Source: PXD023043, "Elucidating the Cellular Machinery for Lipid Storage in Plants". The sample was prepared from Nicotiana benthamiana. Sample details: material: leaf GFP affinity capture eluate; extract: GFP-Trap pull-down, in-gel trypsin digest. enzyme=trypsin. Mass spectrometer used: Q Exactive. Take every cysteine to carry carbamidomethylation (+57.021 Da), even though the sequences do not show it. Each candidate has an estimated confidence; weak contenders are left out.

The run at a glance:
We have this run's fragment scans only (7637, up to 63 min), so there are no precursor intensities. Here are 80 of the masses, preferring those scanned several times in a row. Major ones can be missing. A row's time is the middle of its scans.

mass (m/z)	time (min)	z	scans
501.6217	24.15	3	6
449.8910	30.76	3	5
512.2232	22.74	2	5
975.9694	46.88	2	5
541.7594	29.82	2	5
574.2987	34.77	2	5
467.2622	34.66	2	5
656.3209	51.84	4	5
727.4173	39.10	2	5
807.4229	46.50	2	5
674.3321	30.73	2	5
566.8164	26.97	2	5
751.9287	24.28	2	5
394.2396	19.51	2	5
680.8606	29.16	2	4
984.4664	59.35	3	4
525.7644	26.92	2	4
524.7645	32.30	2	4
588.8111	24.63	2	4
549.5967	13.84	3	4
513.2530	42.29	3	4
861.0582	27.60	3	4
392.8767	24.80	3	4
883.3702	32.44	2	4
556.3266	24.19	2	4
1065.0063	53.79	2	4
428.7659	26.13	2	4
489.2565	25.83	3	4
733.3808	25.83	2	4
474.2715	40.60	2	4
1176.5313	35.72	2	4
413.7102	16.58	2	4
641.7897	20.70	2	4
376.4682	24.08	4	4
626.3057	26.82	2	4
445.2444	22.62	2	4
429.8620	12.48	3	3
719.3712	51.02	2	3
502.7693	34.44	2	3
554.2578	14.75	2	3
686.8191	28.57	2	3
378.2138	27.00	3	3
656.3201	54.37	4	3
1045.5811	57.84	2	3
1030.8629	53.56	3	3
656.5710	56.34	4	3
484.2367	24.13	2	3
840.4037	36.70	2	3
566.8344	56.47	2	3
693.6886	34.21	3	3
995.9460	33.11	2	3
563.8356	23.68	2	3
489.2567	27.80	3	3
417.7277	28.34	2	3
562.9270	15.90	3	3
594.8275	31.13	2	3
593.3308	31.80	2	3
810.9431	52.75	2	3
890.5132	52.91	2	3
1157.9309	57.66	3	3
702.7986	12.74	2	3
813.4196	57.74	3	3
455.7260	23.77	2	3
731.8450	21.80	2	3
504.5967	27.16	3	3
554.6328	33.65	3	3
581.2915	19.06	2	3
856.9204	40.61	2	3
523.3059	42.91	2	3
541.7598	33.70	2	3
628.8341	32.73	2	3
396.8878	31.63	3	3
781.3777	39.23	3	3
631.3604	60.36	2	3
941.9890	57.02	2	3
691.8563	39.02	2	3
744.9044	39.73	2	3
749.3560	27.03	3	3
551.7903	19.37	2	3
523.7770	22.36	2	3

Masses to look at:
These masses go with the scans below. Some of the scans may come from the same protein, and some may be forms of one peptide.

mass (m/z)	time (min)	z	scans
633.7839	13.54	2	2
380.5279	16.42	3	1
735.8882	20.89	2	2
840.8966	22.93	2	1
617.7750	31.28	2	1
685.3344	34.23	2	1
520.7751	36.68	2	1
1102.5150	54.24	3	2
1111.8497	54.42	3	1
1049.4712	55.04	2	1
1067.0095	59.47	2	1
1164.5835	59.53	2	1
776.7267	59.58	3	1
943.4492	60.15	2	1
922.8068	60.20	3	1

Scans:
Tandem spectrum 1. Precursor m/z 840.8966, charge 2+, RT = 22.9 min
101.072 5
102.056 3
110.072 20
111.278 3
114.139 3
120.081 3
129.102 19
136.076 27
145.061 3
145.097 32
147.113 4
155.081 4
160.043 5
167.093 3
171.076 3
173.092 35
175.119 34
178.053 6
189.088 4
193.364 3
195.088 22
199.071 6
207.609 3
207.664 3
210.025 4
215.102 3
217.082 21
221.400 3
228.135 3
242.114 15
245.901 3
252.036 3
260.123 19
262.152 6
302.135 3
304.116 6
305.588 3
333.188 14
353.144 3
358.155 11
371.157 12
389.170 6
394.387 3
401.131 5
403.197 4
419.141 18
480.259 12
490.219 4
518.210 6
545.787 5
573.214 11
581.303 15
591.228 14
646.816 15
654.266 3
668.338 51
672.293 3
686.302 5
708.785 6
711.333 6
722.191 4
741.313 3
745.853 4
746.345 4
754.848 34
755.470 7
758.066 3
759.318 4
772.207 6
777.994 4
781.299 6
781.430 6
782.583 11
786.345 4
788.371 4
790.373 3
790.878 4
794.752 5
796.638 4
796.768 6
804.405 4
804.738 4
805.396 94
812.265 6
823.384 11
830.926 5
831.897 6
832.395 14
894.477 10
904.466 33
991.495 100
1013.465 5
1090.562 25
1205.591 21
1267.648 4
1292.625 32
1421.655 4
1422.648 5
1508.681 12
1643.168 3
Assignments:
991.495 → y9
805.396 → y7
668.338 → y6
173.092 → b2
754.848 → y14²⁺
175.119 → y1
904.466 → y8
145.097 → a2
1292.625 → y12
1090.562 → y10
1205.591 → y11
217.082 → SE internal
110.072 → imm(H)
260.123 → b3
419.141 → SESD internal
646.816 → y12²⁺
242.114 → b3-H2O
581.303 → y5
591.228 → b6
832.395 → prec-NH3²⁺
333.188 → y3
480.259 → y4
1508.681 → y14
371.157 → b4-H2O
573.214 → b6-H2O
831.897 → prec-H2O²⁺
262.152 → y2
389.170 → b4
199.071 → SE-H2O internal
304.116 → SES internal
711.333 → y13²⁺
545.787 → y10²⁺
1013.465 → b10
1422.648 → y13 13C
155.081 → b2-H2O
759.318 → b8-H2O
189.088 → ST internal
745.853 → y14-H2O²⁺
1421.655 → y13
790.878 → y15²⁺ 13C
746.345 → y14-NH3²⁺
788.371 → y7-NH3
672.293 → b7-H2O
171.076 → ST-H2O internal
215.102 → DV internal
790.373 → y15²⁺
302.135 → SDV internal
102.056 → imm(E)
120.081 → imm(F)
Candidate sequences:
  TASESDVSVHSTFASR (very strong)

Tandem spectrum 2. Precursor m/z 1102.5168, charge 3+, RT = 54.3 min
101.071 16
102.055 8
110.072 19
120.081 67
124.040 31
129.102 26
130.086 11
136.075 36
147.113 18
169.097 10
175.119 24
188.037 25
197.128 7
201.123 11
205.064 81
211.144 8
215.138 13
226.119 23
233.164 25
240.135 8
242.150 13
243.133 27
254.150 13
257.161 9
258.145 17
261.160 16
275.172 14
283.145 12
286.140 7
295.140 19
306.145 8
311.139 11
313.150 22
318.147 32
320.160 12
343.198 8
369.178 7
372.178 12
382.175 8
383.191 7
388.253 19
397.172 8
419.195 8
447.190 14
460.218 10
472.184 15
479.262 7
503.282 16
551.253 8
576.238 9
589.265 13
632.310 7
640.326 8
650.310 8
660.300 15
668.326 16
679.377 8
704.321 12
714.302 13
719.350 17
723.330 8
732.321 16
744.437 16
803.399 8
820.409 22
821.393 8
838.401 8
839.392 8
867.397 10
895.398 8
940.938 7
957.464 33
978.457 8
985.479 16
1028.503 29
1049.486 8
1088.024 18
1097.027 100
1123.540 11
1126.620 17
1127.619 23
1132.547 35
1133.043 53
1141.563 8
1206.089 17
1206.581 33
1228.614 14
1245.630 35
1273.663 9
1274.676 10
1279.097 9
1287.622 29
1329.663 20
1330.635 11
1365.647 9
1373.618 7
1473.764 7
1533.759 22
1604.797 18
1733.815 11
Assignments:
1097.027 → y20²⁺
205.064 → b2
120.081 → imm(F)
1133.043 → y21²⁺ 13C
136.075 → imm(Y)
1132.547 → y21²⁺
957.464 → y8
1206.581 → y22²⁺ 13C
318.147 → b3
1287.622 → y23²⁺
1028.503 → y9
243.133 → LE internal
129.102 → y1-H2O
820.409 → y7
313.150 → PSQ internal
1533.759 → y14
1329.663 → y12
388.253 → y3
295.140 → PSQ-H2O internal
110.072 → imm(H)
1604.797 → y15
1088.024 → y20-H2O²⁺
147.113 → y1
719.350 → y6
258.145 → y2-NH3
1206.089 → y22²⁺
732.321 → b7
503.282 → y4
668.326 → b7-CH4SO
101.071 → imm(Q)
660.300 → PSQFEA internal
275.172 → y2
1228.614 → y11
447.190 → b4
254.150 → b3-CH4SO
215.138 → LE-CO internal
242.150 → IQ internal
589.265 → PSQFE internal
714.302 → b7-H2O
320.160 → GVY internal
283.145 → YF-CO internal
372.178 → LEE internal
201.123 → SL internal
1733.815 → y16
311.139 → YF internal
130.086 → y1-NH3
1123.540 → y21-H2O²⁺
867.397 → a8
169.097 → AP internal
460.218 → PSQF internal
257.161 → y2-H2O
1365.647 → y25²⁺
576.238 → b5
1279.097 → y23-NH3²⁺
978.457 → b9-CH4SO
102.055 → imm(E)
382.175 → YFA internal
419.195 → a4
895.398 → b8
1141.563 → y10
306.145 → GFT internal
940.938 → y17²⁺
383.191 → b4-CH4SO
286.140 → EGV internal
Candidate sequences:
  GM(+15.99)LEEGVYFAPSQFEAGFTSLAHTSEDIQK (very strong)

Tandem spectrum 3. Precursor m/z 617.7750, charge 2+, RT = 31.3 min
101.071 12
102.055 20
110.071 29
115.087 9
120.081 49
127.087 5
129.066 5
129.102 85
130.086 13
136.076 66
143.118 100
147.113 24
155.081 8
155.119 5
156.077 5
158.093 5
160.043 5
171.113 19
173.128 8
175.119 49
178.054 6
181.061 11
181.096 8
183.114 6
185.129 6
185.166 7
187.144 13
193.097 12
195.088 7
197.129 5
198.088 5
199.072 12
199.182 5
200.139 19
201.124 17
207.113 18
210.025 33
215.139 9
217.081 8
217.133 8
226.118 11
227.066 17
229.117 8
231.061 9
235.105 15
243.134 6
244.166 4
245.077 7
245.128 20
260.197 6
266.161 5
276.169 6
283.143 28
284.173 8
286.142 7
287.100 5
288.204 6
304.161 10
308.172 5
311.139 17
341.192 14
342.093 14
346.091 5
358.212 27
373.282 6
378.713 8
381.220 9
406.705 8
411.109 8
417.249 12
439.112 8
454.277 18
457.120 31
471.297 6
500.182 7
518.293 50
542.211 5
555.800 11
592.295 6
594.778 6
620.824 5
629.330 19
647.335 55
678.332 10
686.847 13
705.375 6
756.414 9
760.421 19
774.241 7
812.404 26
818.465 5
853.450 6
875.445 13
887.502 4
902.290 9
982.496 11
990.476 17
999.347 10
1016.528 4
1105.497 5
Assignments:
647.335 → y5
518.293 → y4
175.119 → y1
457.120 → b4-H2O
102.055 → a1
629.330 → y5-H2O
760.421 → y6
227.066 → b2-H2O
990.476 → y8
342.093 → b3-H2O
875.445 → y7
417.249 → y3
304.161 → y2
217.081 → a2
245.077 → b2
158.093 → y1-NH3
346.091 → DDD internal
1105.497 → y9
Candidate sequences:
  EDDDLETLER (very strong)

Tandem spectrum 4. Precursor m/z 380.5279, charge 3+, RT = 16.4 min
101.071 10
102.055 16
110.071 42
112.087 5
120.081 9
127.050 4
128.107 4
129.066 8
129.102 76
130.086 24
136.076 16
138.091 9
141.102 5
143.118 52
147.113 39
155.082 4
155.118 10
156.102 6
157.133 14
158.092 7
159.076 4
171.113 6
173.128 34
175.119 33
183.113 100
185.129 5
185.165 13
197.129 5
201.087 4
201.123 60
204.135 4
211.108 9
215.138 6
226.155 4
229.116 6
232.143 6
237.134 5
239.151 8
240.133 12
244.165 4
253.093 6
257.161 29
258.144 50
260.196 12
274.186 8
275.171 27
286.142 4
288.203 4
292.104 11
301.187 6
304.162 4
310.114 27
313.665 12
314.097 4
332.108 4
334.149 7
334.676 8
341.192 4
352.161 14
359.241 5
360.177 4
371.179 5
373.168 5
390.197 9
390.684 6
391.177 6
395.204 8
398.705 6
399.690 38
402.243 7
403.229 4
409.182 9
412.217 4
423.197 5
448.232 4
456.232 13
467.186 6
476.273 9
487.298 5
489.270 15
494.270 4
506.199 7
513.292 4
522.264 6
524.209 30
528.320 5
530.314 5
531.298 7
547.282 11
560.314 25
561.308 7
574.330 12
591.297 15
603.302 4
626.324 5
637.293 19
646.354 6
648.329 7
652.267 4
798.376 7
Assignments:
129.102 → y1-H2O
201.123 → a2
258.144 → y2-NH3
110.071 → imm(H)
147.113 → y1
399.690 → y7²⁺
257.161 → y2-H2O
275.171 → y2
310.114 → GDH internal
130.086 → y1-NH3
102.055 → a1
489.270 → y4
352.161 → DHV internal
456.232 → y8²⁺
313.665 → y5²⁺
101.071 → imm(Q)
211.108 → b2-H2O
390.197 → y3
138.091 → y2²⁺
409.182 → GDHV internal
798.376 → y7
467.186 → DHVD internal
229.116 → b2
390.684 → y7-H2O²⁺
391.177 → y7-NH3²⁺
371.179 → y6²⁺
373.168 → y3-NH3
423.197 → LGDH internal
626.324 → y5
Candidate sequences:
  EVLGDHVDQK (very strong)

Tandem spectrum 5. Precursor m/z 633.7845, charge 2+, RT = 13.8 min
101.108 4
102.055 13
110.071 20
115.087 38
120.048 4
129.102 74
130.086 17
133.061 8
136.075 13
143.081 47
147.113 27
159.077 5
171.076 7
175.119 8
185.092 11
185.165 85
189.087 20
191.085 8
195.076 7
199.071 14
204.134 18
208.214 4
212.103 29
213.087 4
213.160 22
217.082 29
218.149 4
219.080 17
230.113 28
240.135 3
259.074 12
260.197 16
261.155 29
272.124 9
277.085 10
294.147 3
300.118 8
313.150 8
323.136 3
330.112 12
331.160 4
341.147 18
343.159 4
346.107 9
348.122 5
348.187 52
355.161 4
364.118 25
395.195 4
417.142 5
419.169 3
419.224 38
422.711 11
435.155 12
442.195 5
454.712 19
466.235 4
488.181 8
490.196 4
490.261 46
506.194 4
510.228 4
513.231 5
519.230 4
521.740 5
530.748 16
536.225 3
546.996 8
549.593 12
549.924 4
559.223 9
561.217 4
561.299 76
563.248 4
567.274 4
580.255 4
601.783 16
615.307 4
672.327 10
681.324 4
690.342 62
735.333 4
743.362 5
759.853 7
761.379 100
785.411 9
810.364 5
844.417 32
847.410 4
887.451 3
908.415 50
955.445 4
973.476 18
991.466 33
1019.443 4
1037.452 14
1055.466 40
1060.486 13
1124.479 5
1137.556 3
Assignments:
761.379 → y9
561.299 → y7
129.102 → y1-H2O
690.342 → y8
348.187 → y4
908.415 → y10
143.081 → b2
490.261 → y6
419.224 → y5
115.087 → a2
844.417 → y10-CH4SO
261.155 → y3
212.103 → b3-H2O
217.082 → SE internal
230.113 → b3
147.113 → y1
364.118 → SEM(+15.99) internal
189.087 → SE-CO internal
454.712 → y10²⁺
204.134 → y2
341.147 → b4-H2O
219.080 → M(+15.99)A internal
130.086 → y1-NH3
601.783 → prec-CH4SO²⁺
199.071 → SE-H2O internal
1037.452 → y11
1060.486 → y12-CH4SO
102.055 → imm(E)
435.155 → ASEM(+15.99) internal
330.112 → EM(+15.99)A-H2O internal
259.074 → EM(+15.99)-H2O internal
422.711 → y10-CH4SO²⁺
672.327 → y8-H2O
277.085 → EM(+15.99) internal
272.124 → AEA internal
559.223 → b6-H2O
346.107 → SEM(+15.99)-H2O internal
488.181 → b5-H2O
191.085 → M(+15.99)A-CO internal
159.077 → AS internal
1124.479 → y12
442.195 → b5-CH4SO
348.122 → EM(+15.99)A internal
743.362 → y9-H2O
513.231 → b6-CH4SO
510.228 → y11-H2O²⁺
1019.443 → y11-H2O
519.230 → y11²⁺
506.194 → b5
101.108 → imm(K)
331.160 → y4-NH3
343.159 → AEAA internal
Candidate sequences:
  AASEM(+15.99)AEAAASGGK (very strong)

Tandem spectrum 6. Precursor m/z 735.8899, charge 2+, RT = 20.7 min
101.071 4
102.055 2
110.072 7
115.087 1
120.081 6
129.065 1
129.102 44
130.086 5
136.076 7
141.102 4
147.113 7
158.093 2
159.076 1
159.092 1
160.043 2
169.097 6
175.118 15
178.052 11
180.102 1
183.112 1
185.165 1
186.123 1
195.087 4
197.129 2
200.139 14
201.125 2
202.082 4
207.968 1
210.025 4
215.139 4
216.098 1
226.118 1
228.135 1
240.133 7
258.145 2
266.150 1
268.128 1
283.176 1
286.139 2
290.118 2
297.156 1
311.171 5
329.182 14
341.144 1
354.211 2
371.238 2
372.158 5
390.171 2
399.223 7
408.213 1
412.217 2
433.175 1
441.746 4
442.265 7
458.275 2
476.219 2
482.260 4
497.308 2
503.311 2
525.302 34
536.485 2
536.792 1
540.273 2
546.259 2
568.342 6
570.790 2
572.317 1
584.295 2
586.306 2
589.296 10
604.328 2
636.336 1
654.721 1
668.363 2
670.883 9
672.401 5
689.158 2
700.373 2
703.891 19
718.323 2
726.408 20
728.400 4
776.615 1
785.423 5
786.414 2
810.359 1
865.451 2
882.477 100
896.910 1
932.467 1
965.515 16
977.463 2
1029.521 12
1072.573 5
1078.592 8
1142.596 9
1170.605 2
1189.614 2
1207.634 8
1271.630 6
Assignments:
882.477 → y9
525.302 → b5-CH4SO
703.891 → prec-CH4SO²⁺
965.515 → y10-CH4SO
175.118 → y1
200.139 → b2
329.182 → b3
1029.521 → y10
589.296 → b5
1142.596 → y11
1207.634 → y12-CH4SO
1078.592 → y11-CH4SO
442.265 → b4
1271.630 → y12
372.158 → ELM(+15.99)-H2O internal
311.171 → b3-H2O
785.423 → y8
441.746 → y9²⁺
728.400 → y7
102.055 → imm(E)
865.451 → y9-NH3
371.238 → y3
354.211 → y3-NH3
390.171 → ELM(+15.99) internal
458.275 → y4
604.328 → y12-CH4SO²⁺
700.373 → y13²⁺
158.093 → y1-NH3
636.336 → y12²⁺
183.112 → b2-NH3
572.317 → y5
Candidate sequences:
  AKELM(+15.99)PGGVNSPVR (very strong)

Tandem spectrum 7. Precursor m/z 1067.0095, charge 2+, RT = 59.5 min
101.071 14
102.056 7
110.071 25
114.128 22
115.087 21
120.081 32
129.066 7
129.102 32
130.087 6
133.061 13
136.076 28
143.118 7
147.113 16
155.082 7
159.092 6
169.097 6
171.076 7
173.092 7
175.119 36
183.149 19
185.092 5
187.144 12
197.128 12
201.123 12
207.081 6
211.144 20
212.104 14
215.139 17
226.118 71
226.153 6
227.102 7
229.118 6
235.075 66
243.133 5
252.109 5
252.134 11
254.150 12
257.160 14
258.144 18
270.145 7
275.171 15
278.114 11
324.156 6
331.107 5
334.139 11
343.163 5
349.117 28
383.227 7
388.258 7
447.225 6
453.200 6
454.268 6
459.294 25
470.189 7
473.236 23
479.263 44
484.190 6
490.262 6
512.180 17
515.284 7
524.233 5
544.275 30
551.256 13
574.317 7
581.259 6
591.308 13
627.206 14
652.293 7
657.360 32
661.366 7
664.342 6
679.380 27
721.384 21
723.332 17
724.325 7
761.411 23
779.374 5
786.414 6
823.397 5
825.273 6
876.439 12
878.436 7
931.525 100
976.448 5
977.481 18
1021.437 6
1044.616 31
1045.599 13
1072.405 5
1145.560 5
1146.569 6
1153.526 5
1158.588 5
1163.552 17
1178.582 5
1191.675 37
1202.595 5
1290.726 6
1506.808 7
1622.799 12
Assignments:
931.525 → y8
235.075 → b2
1191.675 → y10
657.360 → PIFDAI internal
129.102 → y1-H2O
120.081 → imm(F)
1044.616 → y9
544.275 → PIFDA internal
136.076 → imm(Y)
349.117 → b3
459.294 → y4
473.236 → PIFD internal
721.384 → y6
258.144 → y2-NH3
512.180 → b4
147.113 → y1
275.171 → y2
101.071 → imm(Q)
257.160 → y2-H2O
627.206 → b5
334.139 → FDA internal
1506.808 → y13
171.076 → b2-CH4SO
574.317 → y5
388.258 → y3
1290.726 → y11
447.225 → IFDA internal
207.081 → a2
825.273 → b7-H2O
130.087 → y1-NH3
1072.405 → b9-NH3
331.107 → b3-H2O
Candidate sequences:
  M(+15.99)SNYDTDVFLPIFDAIQK (very strong)

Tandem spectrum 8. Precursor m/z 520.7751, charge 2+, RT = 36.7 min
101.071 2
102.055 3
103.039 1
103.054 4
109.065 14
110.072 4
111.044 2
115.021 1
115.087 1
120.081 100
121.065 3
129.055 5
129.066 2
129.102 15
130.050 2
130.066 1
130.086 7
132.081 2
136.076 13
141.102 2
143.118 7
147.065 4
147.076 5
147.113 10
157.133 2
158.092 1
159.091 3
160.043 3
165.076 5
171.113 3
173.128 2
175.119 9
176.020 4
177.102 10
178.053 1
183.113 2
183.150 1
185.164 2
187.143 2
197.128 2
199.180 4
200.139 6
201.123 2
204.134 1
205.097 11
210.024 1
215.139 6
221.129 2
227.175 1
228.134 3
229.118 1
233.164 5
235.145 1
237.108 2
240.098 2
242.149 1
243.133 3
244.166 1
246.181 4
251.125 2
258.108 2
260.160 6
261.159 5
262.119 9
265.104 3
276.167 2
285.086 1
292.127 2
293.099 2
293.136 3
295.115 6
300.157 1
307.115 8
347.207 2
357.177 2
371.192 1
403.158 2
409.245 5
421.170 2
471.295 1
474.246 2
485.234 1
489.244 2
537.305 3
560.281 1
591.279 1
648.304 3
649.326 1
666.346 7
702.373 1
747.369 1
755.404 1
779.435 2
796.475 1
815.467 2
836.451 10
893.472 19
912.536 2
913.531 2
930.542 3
Assignments:
120.081 → imm(F)
893.472 → y8
129.102 → y1-H2O
136.076 → imm(Y)
205.097 → b2
147.113 → y1
836.451 → y7
177.102 → a2
262.119 → b3
143.118 → GL-CO internal
666.346 → y5
130.086 → y1-NH3
215.139 → LE-CO internal
409.245 → y3
246.181 → y2
243.133 → LE internal
537.305 → y4
171.113 → GL internal
228.134 → GGL internal
102.055 → imm(E)
258.108 → EQ internal
101.071 → imm(Q)
421.170 → EQY internal
779.435 → y6
240.098 → EQ-H2O internal
403.158 → EQY-H2O internal
357.177 → GGLE internal
292.127 → QY internal
649.326 → y5-NH3
300.157 → GLE internal
371.192 → LEQ internal
Candidate sequences:
  FGGLEQYVK (very strong)

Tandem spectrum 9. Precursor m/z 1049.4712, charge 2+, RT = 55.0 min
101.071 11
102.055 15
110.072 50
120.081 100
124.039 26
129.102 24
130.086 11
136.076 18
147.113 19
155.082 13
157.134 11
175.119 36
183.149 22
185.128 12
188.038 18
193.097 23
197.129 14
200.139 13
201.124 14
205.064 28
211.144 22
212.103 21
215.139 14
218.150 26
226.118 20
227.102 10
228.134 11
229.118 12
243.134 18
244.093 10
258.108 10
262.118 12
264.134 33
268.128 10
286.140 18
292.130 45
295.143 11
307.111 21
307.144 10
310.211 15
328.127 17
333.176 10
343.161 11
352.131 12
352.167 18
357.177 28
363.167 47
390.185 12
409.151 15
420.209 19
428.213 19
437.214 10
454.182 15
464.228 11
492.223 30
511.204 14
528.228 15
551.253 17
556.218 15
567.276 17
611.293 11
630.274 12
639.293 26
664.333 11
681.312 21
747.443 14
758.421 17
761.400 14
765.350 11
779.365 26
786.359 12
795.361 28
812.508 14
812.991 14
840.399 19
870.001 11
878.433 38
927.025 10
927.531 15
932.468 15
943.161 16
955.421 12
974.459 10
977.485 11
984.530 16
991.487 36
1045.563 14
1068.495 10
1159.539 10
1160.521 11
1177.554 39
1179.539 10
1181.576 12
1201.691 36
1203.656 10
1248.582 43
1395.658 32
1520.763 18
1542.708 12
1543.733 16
Assignments:
120.081 → imm(F)
1248.582 → y12
1177.554 → y11
991.487 → y9
1395.658 → y13
492.223 → b5-CH4SO
205.064 → b2
795.361 → y7
639.293 → b6-CH4SO
218.150 → y2
129.102 → y1-H2O
681.312 → y6
420.209 → y4
147.113 → y1
352.167 → FGF internal
567.276 → y5
556.218 → b5
409.151 → b4
102.055 → imm(E)
528.228 → a5
201.124 → y2-NH3
200.139 → y2-H2O
1542.708 → y14
786.359 → b7-CH4SO
352.131 → b3
1160.521 → y11-NH3
130.086 → y1-NH3
333.176 → y3
1159.539 → y11-H2O
974.459 → y9-NH3
258.108 → AEG internal
Candidate sequences:
  GM(+15.99)FGFFFAEGPVNNFSDAK (very strong)

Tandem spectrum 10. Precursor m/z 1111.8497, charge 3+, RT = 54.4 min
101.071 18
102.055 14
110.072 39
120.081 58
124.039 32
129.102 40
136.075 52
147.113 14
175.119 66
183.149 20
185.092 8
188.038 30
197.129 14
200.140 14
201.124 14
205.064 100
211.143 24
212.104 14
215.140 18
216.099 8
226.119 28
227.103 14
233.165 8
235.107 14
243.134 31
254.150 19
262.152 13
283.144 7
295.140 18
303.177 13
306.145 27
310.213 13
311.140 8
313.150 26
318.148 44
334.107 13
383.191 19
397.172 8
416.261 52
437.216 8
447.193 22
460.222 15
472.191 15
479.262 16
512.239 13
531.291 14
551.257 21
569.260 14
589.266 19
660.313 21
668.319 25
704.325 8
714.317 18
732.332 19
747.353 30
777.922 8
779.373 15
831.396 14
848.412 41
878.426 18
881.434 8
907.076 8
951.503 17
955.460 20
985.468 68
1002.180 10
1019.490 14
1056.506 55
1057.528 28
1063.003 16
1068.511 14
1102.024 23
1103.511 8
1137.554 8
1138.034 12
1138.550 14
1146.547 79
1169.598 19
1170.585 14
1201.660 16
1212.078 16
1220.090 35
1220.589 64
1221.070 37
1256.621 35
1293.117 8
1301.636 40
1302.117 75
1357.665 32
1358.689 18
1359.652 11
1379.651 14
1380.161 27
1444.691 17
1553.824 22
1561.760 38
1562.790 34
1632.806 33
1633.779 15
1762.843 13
Assignments:
205.064 → b2
1146.547 → y21²⁺
985.468 → y8
175.119 → y1
1220.589 → y22²⁺ 13C
120.081 → imm(F)
1056.506 → y9
136.075 → imm(Y)
416.261 → y3
318.148 → b3
848.412 → y7
1301.636 → y23²⁺
110.072 → imm(H)
1561.760 → y14
1256.621 → y11
1220.090 → y22²⁺
1632.806 → y15
1357.665 → y12
243.134 → LE internal
747.353 → y6
1380.161 → y25²⁺ 13C
306.145 → GFT internal
313.150 → PSQ internal
1102.024 → y20-H2O²⁺
447.193 → b4
383.191 → b4-CH4SO
254.150 → b3-CH4SO
732.332 → b7
1169.598 → y10
101.071 → imm(Q)
215.140 → LE-CO internal
295.140 → PSQ-H2O internal
714.317 → b7-H2O
460.222 → PSQF internal
831.396 → y7-NH3
201.124 → SL internal
1379.651 → y25²⁺
531.291 → y4
569.260 → b6-CH4SO
102.055 → imm(E)
512.239 → b5-CH4SO
303.177 → y2
1138.034 → y21-NH3²⁺
216.099 → SQ internal
1293.117 → y23-NH3²⁺
1137.554 → y21-H2O²⁺
185.092 → PS internal
704.325 → a7
881.434 → y16²⁺
311.140 → YF internal
283.144 → YF-CO internal
Candidate sequences:
  GM(+15.99)LEEGVYFAPSQFEAGFTSLAHTSEDIQR (very strong)

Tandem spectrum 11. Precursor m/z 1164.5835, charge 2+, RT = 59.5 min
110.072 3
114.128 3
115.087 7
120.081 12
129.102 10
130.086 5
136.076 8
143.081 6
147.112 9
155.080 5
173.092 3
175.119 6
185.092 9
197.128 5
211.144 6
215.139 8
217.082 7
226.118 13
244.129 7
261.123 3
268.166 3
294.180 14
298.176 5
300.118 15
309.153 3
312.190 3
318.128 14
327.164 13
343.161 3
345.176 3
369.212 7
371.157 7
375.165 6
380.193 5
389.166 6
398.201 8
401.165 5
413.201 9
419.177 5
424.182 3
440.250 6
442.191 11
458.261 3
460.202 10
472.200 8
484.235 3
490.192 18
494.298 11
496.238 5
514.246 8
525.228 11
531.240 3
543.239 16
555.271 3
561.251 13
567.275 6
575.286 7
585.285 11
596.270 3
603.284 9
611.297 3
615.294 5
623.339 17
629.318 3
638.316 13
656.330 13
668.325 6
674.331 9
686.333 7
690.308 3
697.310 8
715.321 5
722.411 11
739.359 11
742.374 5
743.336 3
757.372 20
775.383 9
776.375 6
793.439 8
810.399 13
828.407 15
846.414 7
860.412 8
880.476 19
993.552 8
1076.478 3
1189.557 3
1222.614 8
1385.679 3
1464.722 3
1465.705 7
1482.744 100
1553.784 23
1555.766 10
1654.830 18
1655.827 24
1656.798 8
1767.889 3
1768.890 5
Assignments:
1482.744 → y13
1655.827 → y15 13C
1553.784 → y14
757.372 → b8-H2O
880.476 → y8
490.192 → PYND internal
1654.830 → y15
623.339 → y5
543.239 → b6-H2O
828.407 → b9-H2O
300.118 → TTD-H2O internal
294.180 → y2
318.128 → TTD internal
561.251 → b6
327.164 → b4-H2O
226.118 → b3-H2O
656.330 → b7-H2O
120.081 → imm(F)
442.191 → b5-H2O
722.411 → y6
494.298 → y4
460.202 → b5
129.102 → y1-H2O
147.112 → y1
674.331 → b7
775.383 → b8
136.076 → imm(Y)
1222.614 → y11
215.139 → TL internal
993.552 → y9
793.439 → y7
115.087 → a2
217.082 → TD internal
846.414 → b9
244.129 → b3
1465.705 → y13-NH3
375.165 → PYN internal
389.166 → ATTD internal
143.081 → b2
130.086 → y1-NH3
419.177 → TTDT internal
197.128 → TL-H2O internal
1768.890 → y16 13C
155.080 → AT-H2O internal
173.092 → AT internal
1767.889 → y16
690.308 → PYNDIS internal
1464.722 → y13-H2O
1385.679 → y12
261.123 → PY internal
343.161 → NDI internal
345.176 → b4
Candidate sequences:
  AATTDTLTAPYNDISAVESLFK (very strong)

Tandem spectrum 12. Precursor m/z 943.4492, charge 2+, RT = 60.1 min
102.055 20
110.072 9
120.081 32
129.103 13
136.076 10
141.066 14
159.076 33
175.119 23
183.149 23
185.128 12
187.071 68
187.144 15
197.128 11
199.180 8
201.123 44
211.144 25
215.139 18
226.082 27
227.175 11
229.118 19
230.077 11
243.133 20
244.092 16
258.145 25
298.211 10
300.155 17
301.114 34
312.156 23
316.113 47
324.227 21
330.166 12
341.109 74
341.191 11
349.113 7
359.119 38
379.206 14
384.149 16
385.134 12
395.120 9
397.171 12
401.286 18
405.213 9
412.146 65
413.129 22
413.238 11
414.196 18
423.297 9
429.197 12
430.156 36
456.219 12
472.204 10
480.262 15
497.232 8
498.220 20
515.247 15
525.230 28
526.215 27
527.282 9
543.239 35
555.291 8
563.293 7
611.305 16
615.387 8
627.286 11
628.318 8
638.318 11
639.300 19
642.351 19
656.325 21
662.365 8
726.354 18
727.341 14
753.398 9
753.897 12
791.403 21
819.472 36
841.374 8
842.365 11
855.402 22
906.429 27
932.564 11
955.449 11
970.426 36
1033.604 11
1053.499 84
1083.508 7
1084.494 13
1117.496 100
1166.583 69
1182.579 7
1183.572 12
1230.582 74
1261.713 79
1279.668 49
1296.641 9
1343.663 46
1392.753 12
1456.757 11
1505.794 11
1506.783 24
Assignments:
1117.496 → y9
1053.499 → y9-CH4SO
341.109 → b3-H2O
1230.582 → y10
1166.583 → y10-CH4SO
412.146 → b4-H2O
1279.668 → y11-CH4SO
1343.663 → y11
359.119 → b3
430.156 → b4
970.426 → y8
543.239 → b5
301.114 → NDA internal
120.081 → imm(F)
525.230 → b5-H2O
906.429 → y8-CH4SO
526.215 → b5-NH3
226.082 → b2-H2O
175.119 → y1
413.129 → b4-NH3
855.402 → y7
656.325 → b6
791.403 → y7-CH4SO
102.055 → a1
639.300 → b6-NH3
726.354 → y6
414.196 → NDAL internal
300.155 → DAL internal
244.092 → b2
515.247 → a5
379.206 → y3
1392.753 → y12-CH4SO
627.286 → y5
638.318 → b6-H2O
1456.757 → y12
413.238 → DALL internal
298.211 → ALL internal
662.365 → y6-CH4SO
563.293 → y5-CH4SO
Candidate sequences:
  ENDALLIFDEVM(+15.99)TGFR (strong)

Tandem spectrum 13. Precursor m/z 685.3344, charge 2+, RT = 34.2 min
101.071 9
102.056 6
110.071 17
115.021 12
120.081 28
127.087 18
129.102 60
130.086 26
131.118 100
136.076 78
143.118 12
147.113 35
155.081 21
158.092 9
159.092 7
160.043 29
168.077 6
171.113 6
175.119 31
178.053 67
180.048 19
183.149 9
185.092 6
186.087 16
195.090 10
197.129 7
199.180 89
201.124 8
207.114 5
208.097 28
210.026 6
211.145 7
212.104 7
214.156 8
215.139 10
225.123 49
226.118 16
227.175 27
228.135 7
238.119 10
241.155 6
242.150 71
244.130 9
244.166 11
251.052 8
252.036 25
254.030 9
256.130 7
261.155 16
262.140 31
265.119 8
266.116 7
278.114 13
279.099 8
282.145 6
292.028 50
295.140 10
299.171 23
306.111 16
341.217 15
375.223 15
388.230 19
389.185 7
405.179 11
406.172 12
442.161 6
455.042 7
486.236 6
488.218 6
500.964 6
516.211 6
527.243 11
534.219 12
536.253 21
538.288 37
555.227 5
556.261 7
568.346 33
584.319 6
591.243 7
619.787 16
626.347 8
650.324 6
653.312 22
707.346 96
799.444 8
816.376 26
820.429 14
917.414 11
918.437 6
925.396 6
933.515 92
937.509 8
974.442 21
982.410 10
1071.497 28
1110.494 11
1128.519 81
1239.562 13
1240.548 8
Assignments:
1128.519 → y10
136.076 → imm(Y)
242.150 → b2
129.102 → y1-H2O
225.123 → b2-NH3
538.288 → y4
147.113 → y1
262.140 → y2
1071.497 → y9
816.376 → y6
130.086 → y1-NH3
299.171 → b3
653.312 → y5
536.253 → y9²⁺
974.442 → y8
619.787 → y11-H2O²⁺
375.223 → y3
1239.562 → y11-NH3
534.219 → PGTYD internal
527.243 → y9-H2O²⁺
238.119 → PGT-H2O internal
244.130 → y2-H2O
101.071 → imm(Q)
214.156 → a2
256.130 → PGT internal
212.104 → GPG internal
442.161 → YDY internal
282.145 → b3-NH3
Candidate sequences:
  LQGPGTYDYLDK (very strong)

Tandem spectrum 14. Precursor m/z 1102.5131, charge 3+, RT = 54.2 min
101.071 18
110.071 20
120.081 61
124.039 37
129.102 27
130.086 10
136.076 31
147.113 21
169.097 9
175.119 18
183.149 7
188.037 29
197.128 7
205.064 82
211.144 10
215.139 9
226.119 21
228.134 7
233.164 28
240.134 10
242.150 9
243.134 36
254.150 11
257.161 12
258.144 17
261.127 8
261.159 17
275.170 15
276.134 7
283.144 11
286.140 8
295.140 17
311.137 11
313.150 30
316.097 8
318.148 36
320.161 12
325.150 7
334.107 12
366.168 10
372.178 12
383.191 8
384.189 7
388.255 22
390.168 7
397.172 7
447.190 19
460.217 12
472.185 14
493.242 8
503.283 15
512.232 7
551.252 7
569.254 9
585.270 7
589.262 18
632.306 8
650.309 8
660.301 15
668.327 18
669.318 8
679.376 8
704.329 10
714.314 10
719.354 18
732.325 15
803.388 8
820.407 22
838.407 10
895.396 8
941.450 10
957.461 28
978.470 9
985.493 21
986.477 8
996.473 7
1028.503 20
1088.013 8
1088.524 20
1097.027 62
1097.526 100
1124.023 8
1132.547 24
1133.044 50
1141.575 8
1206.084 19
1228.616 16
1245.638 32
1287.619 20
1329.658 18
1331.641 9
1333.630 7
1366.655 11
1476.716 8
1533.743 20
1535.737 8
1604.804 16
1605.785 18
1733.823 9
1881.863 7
Same precursor as scan 2 and at about the same time. Recurring here: that scan's y12, y14, y15, y16, y20²⁺, y21²⁺, y22²⁺ and y23²⁺.
Assignments:
1097.526 → y20²⁺ 13C
205.064 → b2
1097.027 → y20²⁺
120.081 → imm(F)
1133.044 → y21²⁺ 13C
318.148 → b3
243.134 → LE internal
136.076 → imm(Y)
313.150 → PSQ internal
957.461 → y8
129.102 → y1-H2O
1132.547 → y21²⁺
388.255 → y3
820.407 → y7
147.113 → y1
1028.503 → y9
110.071 → imm(H)
1088.524 → y20-NH3²⁺
1533.743 → y14
1287.619 → y23²⁺
447.190 → b4
1206.084 → y22²⁺
1329.658 → y12
719.354 → y6
101.071 → imm(Q)
668.327 → b7-CH4SO
589.262 → PSQFE internal
295.140 → PSQ-H2O internal
258.144 → y2-NH3
1604.804 → y15
1228.616 → y11
503.283 → y4
660.301 → PSQFEA internal
275.170 → y2
732.325 → b7
460.217 → PSQF internal
320.161 → GVY internal
372.178 → LEE internal
257.161 → y2-H2O
311.137 → YF internal
254.150 → b3-CH4SO
283.144 → YF-CO internal
714.314 → b7-H2O
704.329 → a7
130.086 → y1-NH3
242.150 → IQ internal
215.139 → LE-CO internal
569.254 → b6-CH4SO
169.097 → AP internal
1733.823 → y16
261.127 → M(+15.99)L internal
1141.575 → y10
383.191 → b4-CH4SO
803.388 → y7-NH3
1476.716 → y13
1088.013 → y20-H2O²⁺
1124.023 → y21-NH3²⁺
895.396 → b8
286.140 → EGV internal
390.168 → M(+15.99)LE internal
996.473 → y18-NH3²⁺
276.134 → QF internal
512.232 → b5-CH4SO
384.189 → APSQ internal
Candidate sequences:
  GM(+15.99)LEEGVYFAPSQFEAGFTSLAHTSEDIQK (very strong)

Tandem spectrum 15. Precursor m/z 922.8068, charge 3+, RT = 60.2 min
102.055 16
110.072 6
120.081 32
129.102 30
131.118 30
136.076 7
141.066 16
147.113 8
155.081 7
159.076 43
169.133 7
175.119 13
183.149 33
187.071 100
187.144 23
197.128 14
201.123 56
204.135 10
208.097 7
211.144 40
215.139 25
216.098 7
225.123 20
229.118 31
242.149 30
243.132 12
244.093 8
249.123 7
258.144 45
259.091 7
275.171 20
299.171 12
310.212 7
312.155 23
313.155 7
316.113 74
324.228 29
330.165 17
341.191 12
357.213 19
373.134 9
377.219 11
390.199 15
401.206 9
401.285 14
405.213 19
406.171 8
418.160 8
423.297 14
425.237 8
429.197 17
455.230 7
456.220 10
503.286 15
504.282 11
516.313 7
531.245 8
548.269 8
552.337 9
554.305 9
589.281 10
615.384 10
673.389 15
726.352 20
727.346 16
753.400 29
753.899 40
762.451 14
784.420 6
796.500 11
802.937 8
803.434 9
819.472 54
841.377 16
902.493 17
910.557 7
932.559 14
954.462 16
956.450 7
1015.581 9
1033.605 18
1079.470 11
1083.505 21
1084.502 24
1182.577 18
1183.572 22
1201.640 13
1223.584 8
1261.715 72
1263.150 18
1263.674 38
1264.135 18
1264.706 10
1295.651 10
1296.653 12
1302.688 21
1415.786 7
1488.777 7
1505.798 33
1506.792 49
Compared with scan 13, the neutral mass is about 1396.74 Da heavier. Shared peaks include that scan's b2, b3 and y1.
Assignments:
258.144 → y3-NH3
242.149 → b2
129.102 → y1-H2O
1302.688 → y13
275.171 → y3
225.123 → b2-NH3
1263.150 → y24²⁺
902.493 → y9
102.055 → imm(E)
673.389 → y7
503.286 → y5
390.199 → y4
1201.640 → y12
299.171 → b3
204.135 → y2
1015.581 → y10
147.113 → y1
136.076 → imm(Y)
1415.786 → y14
784.420 → y8-NH3
Candidate sequences:
  LQGPGTYDYLDKITGELTQGILDAGK (strong)

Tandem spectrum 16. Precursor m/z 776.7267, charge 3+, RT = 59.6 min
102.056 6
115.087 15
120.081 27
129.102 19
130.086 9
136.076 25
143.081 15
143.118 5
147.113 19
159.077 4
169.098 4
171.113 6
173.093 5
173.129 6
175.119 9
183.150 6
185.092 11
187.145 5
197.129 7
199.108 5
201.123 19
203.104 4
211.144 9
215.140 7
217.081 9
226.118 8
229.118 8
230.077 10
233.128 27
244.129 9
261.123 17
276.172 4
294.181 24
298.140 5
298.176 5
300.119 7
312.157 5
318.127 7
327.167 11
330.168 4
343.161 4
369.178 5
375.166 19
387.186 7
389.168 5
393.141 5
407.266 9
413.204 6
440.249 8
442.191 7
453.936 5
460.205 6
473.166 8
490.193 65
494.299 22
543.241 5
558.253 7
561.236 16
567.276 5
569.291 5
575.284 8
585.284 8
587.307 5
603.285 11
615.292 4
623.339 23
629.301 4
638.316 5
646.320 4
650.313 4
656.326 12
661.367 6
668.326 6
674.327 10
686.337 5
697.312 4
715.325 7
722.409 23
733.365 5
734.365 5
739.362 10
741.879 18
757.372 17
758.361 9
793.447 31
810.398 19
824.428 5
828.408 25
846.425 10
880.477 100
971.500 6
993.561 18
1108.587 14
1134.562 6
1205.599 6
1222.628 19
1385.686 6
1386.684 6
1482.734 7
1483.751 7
The same neutral mass as scan 11, at another charge and at about the same time. Recurring here: that scan's y5, y6, y7, y8, y9, y11, y12 and y13.
Assignments:
880.477 → y8
490.193 → PYND internal
793.447 → y7
120.081 → imm(F)
233.128 → PY-CO internal
136.076 → imm(Y)
828.408 → b9-H2O
294.181 → y2
722.409 → y6
623.339 → y5
494.299 → y4
147.113 → y1
1222.628 → y11
201.123 → IS internal
375.166 → PYN internal
129.102 → y1-H2O
993.561 → y9
741.879 → y13²⁺
757.372 → b8-H2O
261.123 → PY internal
143.081 → b2
115.087 → a2
1108.587 → y10
656.326 → b7-H2O
327.167 → b4-H2O
185.092 → TT-H2O internal
846.425 → b9
674.327 → b7
230.077 → ND internal
217.081 → TD internal
244.129 → b3
130.086 → y1-NH3
407.266 → y3
226.118 → b3-H2O
229.118 → DI internal
318.127 → TTD internal
300.119 → TTD-H2O internal
387.186 → DISA internal
442.191 → b5-H2O
197.129 → TL-H2O internal
1482.734 → y13
215.140 → TL internal
1386.684 → y12 13C
171.113 → AV internal
173.129 → IS-CO internal
1385.686 → y12
1205.599 → y11-NH3
460.205 → b5
102.056 → imm(E)
312.157 → DTL-H2O internal
173.093 → AT internal
143.118 → AV-CO internal
543.241 → b6-H2O
389.168 → ATTD internal
393.141 → YND internal
733.365 → y13-NH3²⁺
187.145 → TL-CO internal
276.172 → y2-H2O
169.098 → AP internal
330.168 → DTL internal
343.161 → NDI internal
159.077 → SA internal
203.104 → TT internal
Candidate sequences:
  AATTDTLTAPYNDISAVESLFK (very strong)

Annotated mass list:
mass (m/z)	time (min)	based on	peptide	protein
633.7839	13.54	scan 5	AASEM(+15.99)AEAAASGGK	Alanine--tRNA ligase (A0A1U7YU38)
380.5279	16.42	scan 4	EVLGDHVDQK	Alanine--tRNA ligase (A0A1U7YU38)
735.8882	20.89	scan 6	AKELM(+15.99)PGGVNSPVR	glutamate-1-semialdehyde 2,1-aminomutase (A0A1U7XTS3)
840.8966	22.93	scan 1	TASESDVSVHSTFASR	a variant or close relative of Glutamate decarboxylase (A0A1U7X1S0)
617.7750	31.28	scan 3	EDDDLETLER	Transmembrane 9 superfamily member (A0A1U7XXD0)
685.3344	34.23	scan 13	LQGPGTYDYLDK	glutamate-1-semialdehyde 2,1-aminomutase (A0A1U7XTS3)
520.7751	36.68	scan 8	FGGLEQYVK	Bifunctional epoxide hydrolase 2-like (A0A1U7V3C7)
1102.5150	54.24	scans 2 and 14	GM(+15.99)LEEGVYFAPSQFEAGFTSLAHTSEDIQK	a variant or close relative of glutamate-1-semialdehyde 2,1-aminomutase (A0A1U7XTS3)
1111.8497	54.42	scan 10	GM(+15.99)LEEGVYFAPSQFEAGFTSLAHTSEDIQR	glutamate-1-semialdehyde 2,1-aminomutase (A0A1U7XTS3)
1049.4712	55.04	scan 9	GM(+15.99)FGFFFAEGPVNNFSDAK	glutamate-1-semialdehyde 2,1-aminomutase (A0A1U7XTS3)
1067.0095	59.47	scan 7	M(+15.99)SNYDTDVFLPIFDAIQK	Alanine--tRNA ligase (A0A1U7YU38)
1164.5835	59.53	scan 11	AATTDTLTAPYNDISAVESLFK	glutamate-1-semialdehyde 2,1-aminomutase (A0A1U7XTS3)
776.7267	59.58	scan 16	AATTDTLTAPYNDISAVESLFK	glutamate-1-semialdehyde 2,1-aminomutase (A0A1U7XTS3)
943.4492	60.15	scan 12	ENDALLIFDEVM(+15.99)TGFR	glutamate-1-semialdehyde 2,1-aminomutase (A0A1U7XTS3)
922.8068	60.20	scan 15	LQGPGTYDYLDKITGELTQGILDAGK	glutamate-1-semialdehyde 2,1-aminomutase (A0A1U7XTS3)

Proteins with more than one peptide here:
- Scans 2, 6, 9, 10, 11, 12, 13, 14, 15 and 16: 8 peptides of glutamate-1-semialdehyde 2,1-aminomutase (LOC104237424, A0A1U7XTS3, Nicotiana sylvestris) or of its close relatives.
- Scans 4, 5 and 7: 3 peptides of Alanine--tRNA ligase (LOC104247873, A0A1U7YU38, Nicotiana sylvestris). These scans cover residues 332-349, 682-691 and 904-917 of its 1014 residues.